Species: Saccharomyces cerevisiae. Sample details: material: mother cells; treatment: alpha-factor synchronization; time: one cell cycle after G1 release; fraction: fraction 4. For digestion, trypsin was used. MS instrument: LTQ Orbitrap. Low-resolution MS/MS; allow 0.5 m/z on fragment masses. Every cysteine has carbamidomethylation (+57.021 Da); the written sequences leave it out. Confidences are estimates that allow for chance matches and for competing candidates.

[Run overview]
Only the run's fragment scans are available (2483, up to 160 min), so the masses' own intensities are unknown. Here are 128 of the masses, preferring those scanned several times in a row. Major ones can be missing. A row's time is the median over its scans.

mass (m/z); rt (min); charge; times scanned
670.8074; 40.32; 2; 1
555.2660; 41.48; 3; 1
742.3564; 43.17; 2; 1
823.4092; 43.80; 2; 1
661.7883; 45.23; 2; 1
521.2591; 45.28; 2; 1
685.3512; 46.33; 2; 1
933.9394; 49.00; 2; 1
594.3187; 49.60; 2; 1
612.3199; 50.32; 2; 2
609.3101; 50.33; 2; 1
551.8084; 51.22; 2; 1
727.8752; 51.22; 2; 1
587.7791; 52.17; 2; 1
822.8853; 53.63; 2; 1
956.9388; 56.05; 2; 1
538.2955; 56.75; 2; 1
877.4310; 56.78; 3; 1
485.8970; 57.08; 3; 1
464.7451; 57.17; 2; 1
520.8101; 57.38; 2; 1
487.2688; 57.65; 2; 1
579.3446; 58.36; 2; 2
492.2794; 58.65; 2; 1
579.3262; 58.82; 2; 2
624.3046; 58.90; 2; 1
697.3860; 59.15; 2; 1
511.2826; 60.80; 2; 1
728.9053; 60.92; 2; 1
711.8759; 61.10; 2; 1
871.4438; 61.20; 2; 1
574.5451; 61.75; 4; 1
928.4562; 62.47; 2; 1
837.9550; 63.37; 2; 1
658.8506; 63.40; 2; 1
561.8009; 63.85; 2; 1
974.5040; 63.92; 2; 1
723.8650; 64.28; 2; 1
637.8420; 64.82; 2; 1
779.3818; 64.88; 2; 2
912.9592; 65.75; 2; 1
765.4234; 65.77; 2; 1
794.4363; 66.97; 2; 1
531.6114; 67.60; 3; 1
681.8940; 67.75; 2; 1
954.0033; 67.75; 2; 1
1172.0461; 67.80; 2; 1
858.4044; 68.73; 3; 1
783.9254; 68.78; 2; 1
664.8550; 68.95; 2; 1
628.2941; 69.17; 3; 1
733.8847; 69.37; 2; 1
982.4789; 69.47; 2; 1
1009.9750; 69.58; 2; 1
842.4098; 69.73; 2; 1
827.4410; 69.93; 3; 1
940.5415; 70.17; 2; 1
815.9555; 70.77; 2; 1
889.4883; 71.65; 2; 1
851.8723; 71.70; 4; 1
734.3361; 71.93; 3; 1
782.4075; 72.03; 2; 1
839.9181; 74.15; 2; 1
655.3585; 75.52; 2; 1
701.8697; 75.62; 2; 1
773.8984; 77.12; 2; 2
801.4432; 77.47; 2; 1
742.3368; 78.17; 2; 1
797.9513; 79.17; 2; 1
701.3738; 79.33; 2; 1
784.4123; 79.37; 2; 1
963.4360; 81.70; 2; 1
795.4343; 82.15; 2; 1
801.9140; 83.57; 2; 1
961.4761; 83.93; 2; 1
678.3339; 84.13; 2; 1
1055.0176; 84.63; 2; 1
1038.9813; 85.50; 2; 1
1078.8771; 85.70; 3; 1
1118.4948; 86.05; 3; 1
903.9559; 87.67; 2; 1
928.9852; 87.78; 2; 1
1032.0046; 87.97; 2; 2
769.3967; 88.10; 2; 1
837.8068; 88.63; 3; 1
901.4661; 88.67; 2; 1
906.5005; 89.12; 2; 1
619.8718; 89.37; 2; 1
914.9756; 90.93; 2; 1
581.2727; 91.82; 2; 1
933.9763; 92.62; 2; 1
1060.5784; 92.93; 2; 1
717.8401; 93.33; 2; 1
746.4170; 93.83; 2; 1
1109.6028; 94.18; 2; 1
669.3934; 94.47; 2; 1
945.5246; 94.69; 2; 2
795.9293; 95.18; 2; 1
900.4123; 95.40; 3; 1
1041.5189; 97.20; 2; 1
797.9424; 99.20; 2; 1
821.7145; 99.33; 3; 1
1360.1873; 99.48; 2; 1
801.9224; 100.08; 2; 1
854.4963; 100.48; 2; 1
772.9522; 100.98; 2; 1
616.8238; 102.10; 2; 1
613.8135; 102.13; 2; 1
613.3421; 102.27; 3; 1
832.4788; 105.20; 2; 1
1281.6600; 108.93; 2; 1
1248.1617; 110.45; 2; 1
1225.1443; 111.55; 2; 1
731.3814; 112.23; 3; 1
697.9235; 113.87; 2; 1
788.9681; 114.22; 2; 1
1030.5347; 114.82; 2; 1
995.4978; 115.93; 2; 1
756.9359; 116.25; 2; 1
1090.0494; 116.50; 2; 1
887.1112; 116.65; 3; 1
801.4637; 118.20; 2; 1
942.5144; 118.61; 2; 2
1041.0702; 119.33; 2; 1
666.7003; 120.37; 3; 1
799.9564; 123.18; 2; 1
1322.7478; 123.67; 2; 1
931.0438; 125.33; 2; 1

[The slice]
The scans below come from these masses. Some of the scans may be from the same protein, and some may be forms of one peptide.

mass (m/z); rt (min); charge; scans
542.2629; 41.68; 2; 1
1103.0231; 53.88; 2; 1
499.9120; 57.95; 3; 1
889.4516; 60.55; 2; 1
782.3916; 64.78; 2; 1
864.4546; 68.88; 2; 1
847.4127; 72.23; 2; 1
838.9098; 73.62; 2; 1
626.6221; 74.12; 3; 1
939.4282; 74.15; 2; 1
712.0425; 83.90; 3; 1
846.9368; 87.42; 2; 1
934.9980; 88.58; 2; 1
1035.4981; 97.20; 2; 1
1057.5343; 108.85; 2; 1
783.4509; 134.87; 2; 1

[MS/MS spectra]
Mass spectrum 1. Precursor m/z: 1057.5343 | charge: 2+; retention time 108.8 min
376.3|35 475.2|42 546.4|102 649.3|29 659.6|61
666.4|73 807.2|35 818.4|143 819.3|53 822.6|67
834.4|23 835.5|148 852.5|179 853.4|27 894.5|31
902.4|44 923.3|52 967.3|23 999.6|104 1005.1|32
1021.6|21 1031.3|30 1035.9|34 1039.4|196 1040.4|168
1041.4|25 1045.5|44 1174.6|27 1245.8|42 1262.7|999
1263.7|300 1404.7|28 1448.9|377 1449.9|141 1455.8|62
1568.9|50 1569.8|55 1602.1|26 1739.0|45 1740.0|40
Fragment matches: y3 = 376.3, y4 = 475.2, y5 = 546.4, b5-NH3 = 649.3, y6 = 659.6, b5 = 666.4, y7 = 822.6, b6-H2O = 834.4, b6-NH3 = 835.5, b6 = 852.5, b6 isotope = 853.4, b9-NH3 = 1174.6, y11-NH3 = 1245.8, y11 = 1262.7, y11 isotope = 1263.7, y12 = 1448.9, y12 isotope = 1449.9, b11 = 1455.8, b12 = 1568.9, b12 isotope = 1569.8, b14 = 1739.0, b14 isotope = 1740.0
ID: YFLNQWPELTYIAVDNK
ID confidence: very high
Other possibilities: n/a
Source protein: N-alpha-acetyltransferase 30 (MAK3, Q03503)

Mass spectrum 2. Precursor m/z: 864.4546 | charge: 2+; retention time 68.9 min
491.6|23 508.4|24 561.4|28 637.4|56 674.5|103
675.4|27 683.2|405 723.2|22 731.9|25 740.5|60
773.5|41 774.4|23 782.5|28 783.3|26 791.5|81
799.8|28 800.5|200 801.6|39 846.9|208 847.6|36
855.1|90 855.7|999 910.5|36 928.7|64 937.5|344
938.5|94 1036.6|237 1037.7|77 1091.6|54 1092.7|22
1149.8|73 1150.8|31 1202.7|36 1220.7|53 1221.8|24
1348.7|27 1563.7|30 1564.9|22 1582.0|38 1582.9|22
Fragment matches: -
ID: no reliable match

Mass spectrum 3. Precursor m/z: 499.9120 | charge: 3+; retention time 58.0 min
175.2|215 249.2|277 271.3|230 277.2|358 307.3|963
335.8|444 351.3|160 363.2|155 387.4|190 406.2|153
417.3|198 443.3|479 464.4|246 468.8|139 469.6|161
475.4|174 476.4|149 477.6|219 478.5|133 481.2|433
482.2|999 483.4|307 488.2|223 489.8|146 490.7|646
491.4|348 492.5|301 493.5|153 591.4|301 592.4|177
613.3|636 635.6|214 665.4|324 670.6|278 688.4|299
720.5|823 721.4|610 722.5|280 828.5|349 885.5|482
Fragment matches: y1 = 175.2, y5++ = 307.3, y6++ = 335.8, y3 = 387.4, y7++ = 417.3, b7++ = 443.3, y8++ = 482.2, b5 = 665.4, y6 = 670.6, b6 = 828.5, b7 = 885.5
ID: KDYEEYGPEIVR
ID confidence: very high
Other possibilities: n/a
Source protein: Actin-related protein 3 (ARP3, P47117)

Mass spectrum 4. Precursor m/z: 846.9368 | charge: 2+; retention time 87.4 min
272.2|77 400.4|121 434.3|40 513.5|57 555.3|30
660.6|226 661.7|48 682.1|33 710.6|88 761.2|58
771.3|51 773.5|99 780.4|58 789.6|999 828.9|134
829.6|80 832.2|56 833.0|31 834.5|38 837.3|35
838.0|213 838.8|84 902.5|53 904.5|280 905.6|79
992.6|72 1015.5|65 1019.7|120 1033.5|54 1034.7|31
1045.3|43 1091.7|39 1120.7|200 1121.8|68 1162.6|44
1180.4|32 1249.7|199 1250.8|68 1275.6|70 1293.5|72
Fragment matches: y2 = 272.2, y3 = 400.4, y4 = 513.5, b6-H2O = 555.3, y5 = 660.6, y5 isotope = 661.7, y11++ = 682.1, y12++ = 710.6, b8-H2O = 771.3, y6 = 773.5, y14++ or b8 = 789.6, p-H2O++ = 838.0, b9-H2O = 902.5, y7 = 904.5, y7 isotope = 905.6, b10-H2O = 1015.5, y8 = 1019.7, b10 = 1033.5, b10 isotope = 1034.7, y9 = 1120.7, y9 isotope = 1121.8, b11-H2O = 1162.6, y10 = 1249.7, y10 isotope = 1250.8, b12-H2O = 1275.6, b12 = 1293.5
ID: DGTGLETDMIFLKPR
ID confidence: very high
Other possibilities: n/a
Source protein: Nuclear polyadenylated RNA-binding protein 3 (NAB3, P38996)

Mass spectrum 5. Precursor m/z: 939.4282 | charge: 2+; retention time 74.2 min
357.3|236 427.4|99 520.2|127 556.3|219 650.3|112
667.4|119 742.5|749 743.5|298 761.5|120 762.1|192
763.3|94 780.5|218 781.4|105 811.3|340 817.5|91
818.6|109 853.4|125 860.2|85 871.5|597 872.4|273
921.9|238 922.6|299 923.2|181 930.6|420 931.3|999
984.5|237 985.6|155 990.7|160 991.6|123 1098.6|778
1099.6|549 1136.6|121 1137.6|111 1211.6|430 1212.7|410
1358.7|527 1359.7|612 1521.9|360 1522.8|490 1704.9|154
Fragment matches: b3 = 357.3, y3 or y7-H2O++ = 427.4, b4 = 520.2, y4 = 556.3, b5 = 667.4, y6 = 742.5, y6 isotope = 743.5, y12++ = 761.5, b6 = 780.5, b6 isotope = 781.4, y13++ = 811.3, y7-H2O = 853.4, y7 = 871.5, y7 isotope = 872.4, p-H2O++ = 930.6, y8 = 984.5, y8 isotope = 985.6, y9 = 1098.6, y9 isotope = 1099.6, b9 = 1136.6, y10 = 1211.6, y10 isotope = 1212.7, y11 = 1358.7, y12 = 1521.9
ID: CPVYFINIEGEEHDR
ID confidence: very high
Other possibilities: n/a
Source protein: Valine--tRNA ligase, mitochondrial (VAS1, P07806)

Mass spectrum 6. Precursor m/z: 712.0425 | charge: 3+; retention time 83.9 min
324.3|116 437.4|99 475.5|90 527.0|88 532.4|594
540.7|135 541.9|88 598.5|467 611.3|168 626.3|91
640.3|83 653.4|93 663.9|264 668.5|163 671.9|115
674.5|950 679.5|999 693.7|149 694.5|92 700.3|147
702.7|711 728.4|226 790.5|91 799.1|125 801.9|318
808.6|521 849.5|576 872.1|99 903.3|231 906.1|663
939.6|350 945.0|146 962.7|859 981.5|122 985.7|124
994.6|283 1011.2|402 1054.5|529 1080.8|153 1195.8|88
Fragment matches: b3 = 324.3, b4 = 437.4, y5 = 475.5, y6 = 532.4, b11++ = 598.5, b6 = 653.4, b12++ = 663.9, y13-H2O++ or y19-H2O+++ = 668.5, y19+++ = 674.5, y7 = 679.5, b13++ = 728.4, y15++ = 799.1, b14++ = 801.9, y8 = 808.6, y16++ = 849.5, b16-H2O++ = 872.1, y17++ = 906.1, y9 = 939.6, b18++ = 945.0, y18++ = 962.7, b19-H2O++ = 985.7, b19++ = 994.6, y19++ = 1011.2, y10 = 1054.5, b10 = 1080.8, b11 = 1195.8
ID: IPIITDKEAVDMEFGTGAVK
ID confidence: very high
Other possibilities: n/a
Source protein: Valine--tRNA ligase, mitochondrial (VAS1, P07806)

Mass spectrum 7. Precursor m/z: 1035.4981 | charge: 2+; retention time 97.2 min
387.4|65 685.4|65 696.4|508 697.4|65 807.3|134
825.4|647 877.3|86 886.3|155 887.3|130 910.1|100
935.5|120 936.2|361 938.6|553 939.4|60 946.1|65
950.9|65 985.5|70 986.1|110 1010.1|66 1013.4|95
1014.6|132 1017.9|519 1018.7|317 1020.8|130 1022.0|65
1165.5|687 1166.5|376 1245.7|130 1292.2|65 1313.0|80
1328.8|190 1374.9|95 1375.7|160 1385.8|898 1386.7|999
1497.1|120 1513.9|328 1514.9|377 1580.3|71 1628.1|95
Fragment matches: y3-H2O = 387.4, b7 = 685.4, y5 = 696.4, y5 isotope = 697.4, y6-H2O = 807.3, y6 = 825.4, y15-H2O++ = 877.3, y15++ = 886.3, y16++ = 935.5, y7 = 938.6, y7 isotope = 939.4, y17++ = 986.1, y9 = 1165.5, y9 isotope = 1166.5, b12 = 1245.7, y10 = 1328.8, b13 = 1374.9, y11 = 1385.8, y12 = 1513.9, y12 isotope = 1514.9
ID: VTVGSLQGYNILECMEEK
ID confidence: very high
Other possibilities: n/a
Source protein: ATPase family gene 2 protein (AFG2, P32794)

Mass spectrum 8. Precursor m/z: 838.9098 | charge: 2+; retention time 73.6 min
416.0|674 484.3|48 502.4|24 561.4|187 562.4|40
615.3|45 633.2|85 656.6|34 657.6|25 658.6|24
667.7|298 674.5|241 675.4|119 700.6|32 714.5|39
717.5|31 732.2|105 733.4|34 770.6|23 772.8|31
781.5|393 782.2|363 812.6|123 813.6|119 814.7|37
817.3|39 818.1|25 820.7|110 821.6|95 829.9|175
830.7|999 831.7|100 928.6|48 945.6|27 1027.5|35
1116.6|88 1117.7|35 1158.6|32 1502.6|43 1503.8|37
Fragment matches: y7++ = 416.0, b5-H2O = 484.3, b5 = 502.4, y5 = 561.4, y5 isotope = 562.4, b6-H2O = 615.3, b6 = 633.2, y12++ = 667.7, y6-NH3 = 700.6, b7-H2O = 714.5, y6 = 717.5, b7 or y13++ = 732.2, y14++ = 781.5, y7-H2O = 812.6, p-H2O++ = 829.9, y8-NH3 = 928.6, y8 = 945.6, y9-NH3 = 1027.5, b10 = 1116.6, b10 isotope = 1117.7, y10-NH3 = 1158.6, b14 = 1502.6, b14 isotope = 1503.8
ID: DVESAMVDIRPSAMR
ID confidence: very high
Other possibilities: n/a
Source protein: ATPase family gene 2 protein (AFG2, P32794)

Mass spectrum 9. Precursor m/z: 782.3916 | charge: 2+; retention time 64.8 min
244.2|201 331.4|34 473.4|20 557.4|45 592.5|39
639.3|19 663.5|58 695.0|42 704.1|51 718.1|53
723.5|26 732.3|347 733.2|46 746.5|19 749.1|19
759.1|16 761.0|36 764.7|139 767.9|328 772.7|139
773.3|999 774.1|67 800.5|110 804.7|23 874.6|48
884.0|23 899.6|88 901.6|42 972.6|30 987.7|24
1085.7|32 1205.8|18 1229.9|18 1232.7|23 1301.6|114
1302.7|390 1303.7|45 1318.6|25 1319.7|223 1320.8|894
Fragment matches: y5 = 592.5, y6 = 663.5, y13++ = 718.1, b7-H2O = 746.5, p-H2O++ = 773.3, y7 = 800.5, y8 = 899.6, b8 = 901.6, b9 = 972.6
ID: EGYESVVHALNDPK[Label:13C(6)]
ID confidence: moderate
Other possibilities: n/a
Source protein: Phosphatidylinositol-3-phosphatase SAC1 (SAC1, P32368), if the peptide is right

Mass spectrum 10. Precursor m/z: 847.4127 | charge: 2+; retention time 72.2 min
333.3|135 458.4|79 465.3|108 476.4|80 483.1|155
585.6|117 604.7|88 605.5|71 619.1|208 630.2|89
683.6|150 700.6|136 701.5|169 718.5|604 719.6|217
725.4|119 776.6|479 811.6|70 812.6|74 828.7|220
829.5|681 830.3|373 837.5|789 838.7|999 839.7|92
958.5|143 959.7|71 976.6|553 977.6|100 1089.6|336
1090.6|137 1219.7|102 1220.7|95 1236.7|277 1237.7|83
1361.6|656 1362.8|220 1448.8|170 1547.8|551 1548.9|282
Fragment matches: y3 = 333.3, b4 = 458.4, y10++ = 619.1, y11++ = 683.6, y6-H2O or b6-H2O = 700.6, y6-NH3 or b6-NH3 = 701.5, y6 or b6 = 718.5, y12++ = 776.6, b7-H2O = 829.5, b7-H2O isotope = 830.3, p-H2O++ = 838.7, b8-H2O or y8-H2O = 958.5, y8 = 976.6, y8 isotope = 977.6, y9 = 1089.6, y10-NH3 = 1219.7, y10-NH3 isotope = 1220.7, y10 = 1236.7, y10 isotope = 1237.7, b11 = 1361.6, b11 isotope = 1362.8, b12 = 1448.8, b13 = 1547.8, b13 isotope = 1548.9
ID: AAWEFLEENRDSVK
ID confidence: very high
Other possibilities: n/a
Source protein: NADPH-dependent methylglyoxal reductase GRE2 (GRE2, Q12068)

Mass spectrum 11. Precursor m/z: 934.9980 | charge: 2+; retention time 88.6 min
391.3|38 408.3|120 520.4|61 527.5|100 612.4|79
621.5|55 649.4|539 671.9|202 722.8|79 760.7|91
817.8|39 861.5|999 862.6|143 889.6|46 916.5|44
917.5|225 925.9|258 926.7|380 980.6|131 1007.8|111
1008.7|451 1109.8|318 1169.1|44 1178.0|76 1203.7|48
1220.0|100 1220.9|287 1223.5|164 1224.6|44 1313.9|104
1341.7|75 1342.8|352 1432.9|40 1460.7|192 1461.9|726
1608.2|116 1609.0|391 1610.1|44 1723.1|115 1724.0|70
Fragment matches: -
ID: unknown

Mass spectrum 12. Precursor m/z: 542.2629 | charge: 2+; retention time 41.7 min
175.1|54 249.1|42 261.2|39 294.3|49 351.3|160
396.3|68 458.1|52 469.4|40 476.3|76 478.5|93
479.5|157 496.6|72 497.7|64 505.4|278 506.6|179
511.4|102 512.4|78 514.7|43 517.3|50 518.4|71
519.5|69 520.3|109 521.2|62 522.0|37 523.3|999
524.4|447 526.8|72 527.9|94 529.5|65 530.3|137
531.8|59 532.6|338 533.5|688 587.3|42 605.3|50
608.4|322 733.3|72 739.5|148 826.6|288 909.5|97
Fragment matches: y2 = 294.3, y3 = 351.3, b5 = 476.3, y8++ = 478.5, y4 = 479.5, p-H2O++ = 533.5, b6-H2O = 587.3, b6 = 605.3, y5 = 608.4, b7 = 733.3, y6 = 739.5, y7 = 826.6
ID: AGESMEQGLR[Label:13C(6)]
ID confidence: very high
Other possibilities: n/a
Source protein: Uracil phosphoribosyltransferase (FUR1, P18562)

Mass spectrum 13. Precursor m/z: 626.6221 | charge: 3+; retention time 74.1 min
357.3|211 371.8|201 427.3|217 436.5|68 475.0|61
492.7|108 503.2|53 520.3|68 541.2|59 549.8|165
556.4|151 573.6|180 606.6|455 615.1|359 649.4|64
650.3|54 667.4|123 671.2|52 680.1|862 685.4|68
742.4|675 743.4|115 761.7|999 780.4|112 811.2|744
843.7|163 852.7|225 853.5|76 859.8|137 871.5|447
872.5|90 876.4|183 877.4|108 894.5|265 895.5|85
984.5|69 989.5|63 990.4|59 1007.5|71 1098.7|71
The same neutral mass as scan 5, in a different charge state and at about the same time. Shared peaks include that scan's b6, y4, y6, y7, y8, y9, y12++ and y13++.
Fragment matches: b3 = 357.3, y6++ = 371.8, y3 = 427.3, y7++ = 436.5, y8++ = 492.7, b4 = 520.3, y9++ = 549.8, y4 = 556.4, y14+++ = 573.6, y10++ = 606.6, b5-H2O = 649.4, b5 = 667.4, y11++ = 680.1, y5 = 685.4, y6 = 742.4, y6 isotope = 743.4, y12++ = 761.7, b6 = 780.4, y13++ = 811.2, b14-H2O++ = 843.7, b14++ = 852.7, y14++ = 859.8, y7 = 871.5, y7 isotope = 872.5, b7-H2O = 876.4, b7-H2O isotope = 877.4, b7 = 894.5, b7 isotope = 895.5, y8 = 984.5, b8-H2O = 989.5, b8 = 1007.5, y9 = 1098.7
ID: CPVYFINIEGEEHDR
ID confidence: very high
Other possibilities: n/a
Source protein: Valine--tRNA ligase, mitochondrial (VAS1, P07806)

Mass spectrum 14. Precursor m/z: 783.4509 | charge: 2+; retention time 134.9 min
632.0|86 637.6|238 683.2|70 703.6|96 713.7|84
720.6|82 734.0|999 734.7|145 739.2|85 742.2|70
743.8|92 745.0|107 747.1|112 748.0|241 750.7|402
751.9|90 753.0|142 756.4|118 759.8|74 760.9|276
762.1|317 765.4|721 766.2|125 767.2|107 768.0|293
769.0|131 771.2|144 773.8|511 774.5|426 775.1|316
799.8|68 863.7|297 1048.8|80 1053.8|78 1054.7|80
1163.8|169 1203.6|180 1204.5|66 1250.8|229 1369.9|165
Fragment matches: b6 = 637.6, y6 = 703.6, b7 = 750.7, b7 isotope = 751.9, p-H2O++ = 774.5, y7-NH3 = 799.8, b8 = 863.7
ID: MSGLFTIISKDLLK
ID confidence: low
Other possibilities: n/a
Source protein: Putative uncharacterized protein YOL046C (YOL046C, Q08216), if the peptide is right

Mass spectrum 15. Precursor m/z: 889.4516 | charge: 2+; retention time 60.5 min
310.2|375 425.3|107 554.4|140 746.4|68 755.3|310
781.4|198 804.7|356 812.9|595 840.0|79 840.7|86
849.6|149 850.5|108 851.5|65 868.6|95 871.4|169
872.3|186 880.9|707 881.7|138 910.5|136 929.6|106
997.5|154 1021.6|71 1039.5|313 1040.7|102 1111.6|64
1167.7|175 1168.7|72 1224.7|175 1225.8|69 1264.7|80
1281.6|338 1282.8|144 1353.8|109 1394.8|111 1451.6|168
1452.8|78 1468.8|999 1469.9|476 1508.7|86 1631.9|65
Fragment matches: y2 = 310.2, y3 = 425.3, y4 = 554.4, y12++ = 755.3, y6 = 781.4, y13++ = 804.7, y14++ = 840.0, b8 = 868.6, p-H2O++ = 880.9, y7 = 910.5, b9 = 997.5, y8-H2O = 1021.6, y8 = 1039.5, y8 isotope = 1040.7, b10 = 1111.6, y9 = 1167.7, y9 isotope = 1168.7, b11 = 1224.7, b11 isotope = 1225.8, y10-NH3 = 1264.7, y10 = 1281.6, y10 isotope = 1282.8, b12 = 1353.8, y11 = 1394.8, b13 = 1468.8, b13 isotope = 1469.9, y12 = 1508.7, b14 = 1631.9
ID: VAVNLNKEENIEDYK
ID confidence: very high
Other possibilities: n/a
Source protein: Nucleolar complex protein 2 (NOC2, P39744)

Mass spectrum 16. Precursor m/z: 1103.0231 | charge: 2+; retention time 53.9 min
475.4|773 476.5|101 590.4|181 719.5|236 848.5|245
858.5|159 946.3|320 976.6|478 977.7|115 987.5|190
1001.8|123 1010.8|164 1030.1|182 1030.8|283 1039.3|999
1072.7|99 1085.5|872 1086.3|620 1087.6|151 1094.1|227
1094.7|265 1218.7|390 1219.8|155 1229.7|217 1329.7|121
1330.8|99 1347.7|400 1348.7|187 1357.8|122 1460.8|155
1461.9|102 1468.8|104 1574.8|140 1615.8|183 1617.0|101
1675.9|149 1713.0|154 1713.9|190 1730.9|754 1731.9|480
Fragment matches: y3 = 475.4, y3 isotope = 476.5, y4 = 590.4, y5 = 719.5, y6 = 848.5, b8 = 858.5, y15++ = 946.3, y7 = 976.6, y7 isotope = 977.7, b9 = 987.5, y16++ = 1010.8, y17-H2O++ = 1030.1, y17++ = 1039.3, y8-H2O = 1087.6, p-H2O++ = 1094.1, y9 = 1218.7, y9 isotope = 1219.8, b11 = 1229.7, a12 or y10-H2O = 1329.7, y10 = 1347.7, y10 isotope = 1348.7, b12 = 1357.8, y11 = 1460.8, y11 isotope = 1461.9, b13-H2O = 1468.8, y12 = 1574.8, b14 = 1615.8, y13 = 1675.9, b15-H2O = 1713.0, b15-NH3 = 1713.9, b15 = 1730.9, b15 isotope = 1731.9
ID: KGESQTNIEIEKEEDWNR
ID confidence: very high
Other possibilities: n/a
Source protein: T-complex protein 1 subunit gamma (CCT3, P39077)

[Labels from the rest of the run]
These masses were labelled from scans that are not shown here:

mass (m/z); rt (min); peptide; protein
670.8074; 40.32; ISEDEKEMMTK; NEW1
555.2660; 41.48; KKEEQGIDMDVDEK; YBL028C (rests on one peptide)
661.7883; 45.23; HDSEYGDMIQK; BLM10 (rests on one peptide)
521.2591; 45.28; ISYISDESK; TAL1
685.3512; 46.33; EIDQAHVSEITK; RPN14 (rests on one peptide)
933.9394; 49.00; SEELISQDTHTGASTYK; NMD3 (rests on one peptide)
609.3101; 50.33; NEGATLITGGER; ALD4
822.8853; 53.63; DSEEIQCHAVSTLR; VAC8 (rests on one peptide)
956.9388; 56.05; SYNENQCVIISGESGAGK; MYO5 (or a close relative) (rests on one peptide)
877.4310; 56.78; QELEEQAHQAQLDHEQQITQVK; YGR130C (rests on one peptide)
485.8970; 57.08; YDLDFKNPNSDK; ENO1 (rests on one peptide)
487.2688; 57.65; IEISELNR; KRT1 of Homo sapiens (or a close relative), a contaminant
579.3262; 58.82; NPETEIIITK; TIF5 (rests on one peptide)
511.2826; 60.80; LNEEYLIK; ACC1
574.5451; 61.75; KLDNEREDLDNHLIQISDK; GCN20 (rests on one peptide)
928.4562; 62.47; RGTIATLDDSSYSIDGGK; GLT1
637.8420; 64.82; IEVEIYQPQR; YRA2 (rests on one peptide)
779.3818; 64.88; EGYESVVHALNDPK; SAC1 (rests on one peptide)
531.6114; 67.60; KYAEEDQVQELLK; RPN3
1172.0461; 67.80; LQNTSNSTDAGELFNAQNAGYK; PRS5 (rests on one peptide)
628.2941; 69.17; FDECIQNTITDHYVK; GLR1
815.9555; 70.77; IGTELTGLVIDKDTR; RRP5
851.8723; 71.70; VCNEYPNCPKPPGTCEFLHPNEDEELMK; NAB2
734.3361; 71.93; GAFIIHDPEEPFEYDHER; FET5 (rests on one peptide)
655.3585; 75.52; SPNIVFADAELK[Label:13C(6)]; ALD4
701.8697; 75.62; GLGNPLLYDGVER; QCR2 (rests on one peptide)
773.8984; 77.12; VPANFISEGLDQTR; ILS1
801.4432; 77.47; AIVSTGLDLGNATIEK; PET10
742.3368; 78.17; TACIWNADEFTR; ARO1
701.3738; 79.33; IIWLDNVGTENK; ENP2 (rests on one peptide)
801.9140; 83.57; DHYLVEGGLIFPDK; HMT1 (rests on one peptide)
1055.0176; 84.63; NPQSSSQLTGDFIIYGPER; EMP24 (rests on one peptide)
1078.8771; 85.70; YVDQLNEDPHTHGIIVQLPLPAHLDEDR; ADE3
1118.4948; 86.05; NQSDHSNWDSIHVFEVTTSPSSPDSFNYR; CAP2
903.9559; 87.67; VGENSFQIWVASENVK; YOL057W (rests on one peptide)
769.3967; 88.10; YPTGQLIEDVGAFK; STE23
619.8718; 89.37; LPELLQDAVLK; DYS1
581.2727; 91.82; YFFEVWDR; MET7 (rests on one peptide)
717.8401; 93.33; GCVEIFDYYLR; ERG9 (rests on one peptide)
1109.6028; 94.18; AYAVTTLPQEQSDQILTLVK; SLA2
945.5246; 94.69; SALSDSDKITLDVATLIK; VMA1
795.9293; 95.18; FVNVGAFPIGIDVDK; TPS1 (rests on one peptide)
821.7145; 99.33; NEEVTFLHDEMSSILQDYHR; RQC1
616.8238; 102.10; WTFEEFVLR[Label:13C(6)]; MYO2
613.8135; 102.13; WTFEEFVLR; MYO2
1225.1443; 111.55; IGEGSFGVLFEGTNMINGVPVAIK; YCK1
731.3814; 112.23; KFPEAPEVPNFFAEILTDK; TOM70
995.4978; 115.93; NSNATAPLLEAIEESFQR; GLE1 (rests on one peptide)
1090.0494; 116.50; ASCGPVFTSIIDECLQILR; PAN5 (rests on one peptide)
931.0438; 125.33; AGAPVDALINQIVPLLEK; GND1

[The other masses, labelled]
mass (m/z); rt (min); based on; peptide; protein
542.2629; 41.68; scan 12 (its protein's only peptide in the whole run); AGESMEQGLR[Label:13C(6)]; FUR1 (rests on one peptide)
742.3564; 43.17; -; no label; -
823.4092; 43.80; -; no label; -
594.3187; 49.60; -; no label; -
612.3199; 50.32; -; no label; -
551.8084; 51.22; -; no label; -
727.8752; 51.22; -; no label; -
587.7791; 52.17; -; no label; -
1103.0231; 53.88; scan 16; KGESQTNIEIEKEEDWNR; CCT3
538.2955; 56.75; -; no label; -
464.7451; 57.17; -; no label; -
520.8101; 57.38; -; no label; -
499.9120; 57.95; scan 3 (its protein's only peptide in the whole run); KDYEEYGPEIVR; ARP3 (rests on one peptide)
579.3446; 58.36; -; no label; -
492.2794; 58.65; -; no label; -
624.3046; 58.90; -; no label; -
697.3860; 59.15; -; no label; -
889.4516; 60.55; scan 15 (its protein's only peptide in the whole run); VAVNLNKEENIEDYK; NOC2 (rests on one peptide)
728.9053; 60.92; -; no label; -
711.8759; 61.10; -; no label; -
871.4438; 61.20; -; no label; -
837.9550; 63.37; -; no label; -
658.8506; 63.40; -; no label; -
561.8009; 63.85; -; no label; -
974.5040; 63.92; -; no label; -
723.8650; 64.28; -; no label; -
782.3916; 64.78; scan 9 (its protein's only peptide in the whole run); EGYESVVHALNDPK[Label:13C(6)] (uncertain); SAC1, if the peptide is right (rests on one peptide)
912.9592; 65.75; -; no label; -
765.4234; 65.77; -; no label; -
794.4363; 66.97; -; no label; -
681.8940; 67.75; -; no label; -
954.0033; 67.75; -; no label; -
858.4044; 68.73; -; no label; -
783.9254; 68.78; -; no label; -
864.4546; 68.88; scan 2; no label; -
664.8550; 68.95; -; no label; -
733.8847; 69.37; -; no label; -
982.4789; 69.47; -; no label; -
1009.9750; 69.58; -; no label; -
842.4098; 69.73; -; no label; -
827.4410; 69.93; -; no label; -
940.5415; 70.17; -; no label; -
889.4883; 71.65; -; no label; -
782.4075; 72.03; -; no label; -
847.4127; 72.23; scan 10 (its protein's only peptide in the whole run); AAWEFLEENRDSVK; GRE2 (rests on one peptide)
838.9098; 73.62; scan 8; DVESAMVDIRPSAMR; AFG2
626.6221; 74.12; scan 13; CPVYFINIEGEEHDR; VAS1
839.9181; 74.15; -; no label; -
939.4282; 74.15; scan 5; CPVYFINIEGEEHDR; VAS1
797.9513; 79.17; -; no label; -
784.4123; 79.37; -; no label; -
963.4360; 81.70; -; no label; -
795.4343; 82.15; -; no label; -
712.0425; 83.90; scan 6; IPIITDKEAVDMEFGTGAVK; VAS1
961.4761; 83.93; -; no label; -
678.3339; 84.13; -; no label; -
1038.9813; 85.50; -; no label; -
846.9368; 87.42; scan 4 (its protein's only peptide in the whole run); DGTGLETDMIFLKPR; NAB3 (rests on one peptide)
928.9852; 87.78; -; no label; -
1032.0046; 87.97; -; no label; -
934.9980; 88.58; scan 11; no label; -
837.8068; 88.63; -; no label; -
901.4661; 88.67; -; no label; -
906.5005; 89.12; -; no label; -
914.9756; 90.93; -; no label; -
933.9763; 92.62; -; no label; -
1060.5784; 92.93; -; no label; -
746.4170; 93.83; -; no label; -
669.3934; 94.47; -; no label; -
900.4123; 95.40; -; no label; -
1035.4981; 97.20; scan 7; VTVGSLQGYNILECMEEK; AFG2
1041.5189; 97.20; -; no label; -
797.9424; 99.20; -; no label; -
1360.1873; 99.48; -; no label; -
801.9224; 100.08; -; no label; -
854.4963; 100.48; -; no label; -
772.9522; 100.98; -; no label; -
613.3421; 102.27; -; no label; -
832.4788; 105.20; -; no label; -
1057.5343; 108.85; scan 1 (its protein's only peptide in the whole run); YFLNQWPELTYIAVDNK; MAK3 (rests on one peptide)
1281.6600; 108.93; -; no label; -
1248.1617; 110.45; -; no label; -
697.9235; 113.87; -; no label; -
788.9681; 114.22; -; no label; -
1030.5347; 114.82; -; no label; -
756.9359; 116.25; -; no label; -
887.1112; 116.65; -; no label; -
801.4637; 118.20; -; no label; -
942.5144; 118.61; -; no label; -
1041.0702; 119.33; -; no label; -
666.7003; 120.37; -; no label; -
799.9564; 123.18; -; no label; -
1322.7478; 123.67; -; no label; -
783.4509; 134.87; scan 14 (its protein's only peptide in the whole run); MSGLFTIISKDLLK (uncertain); YOL046C, if the peptide is right (rests on one peptide)

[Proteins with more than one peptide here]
- Scans 5, 6 and 13: 2 peptides of Valine--tRNA ligase, mitochondrial (VAS1, P07806). These scans cover residues 417-436 and 577-591 of its 1104 residues.
- Scans 7 and 8: 2 peptides of ATPase family gene 2 protein (AFG2, P32794). These scans cover residues 129-146 and 490-504 of its 780 residues.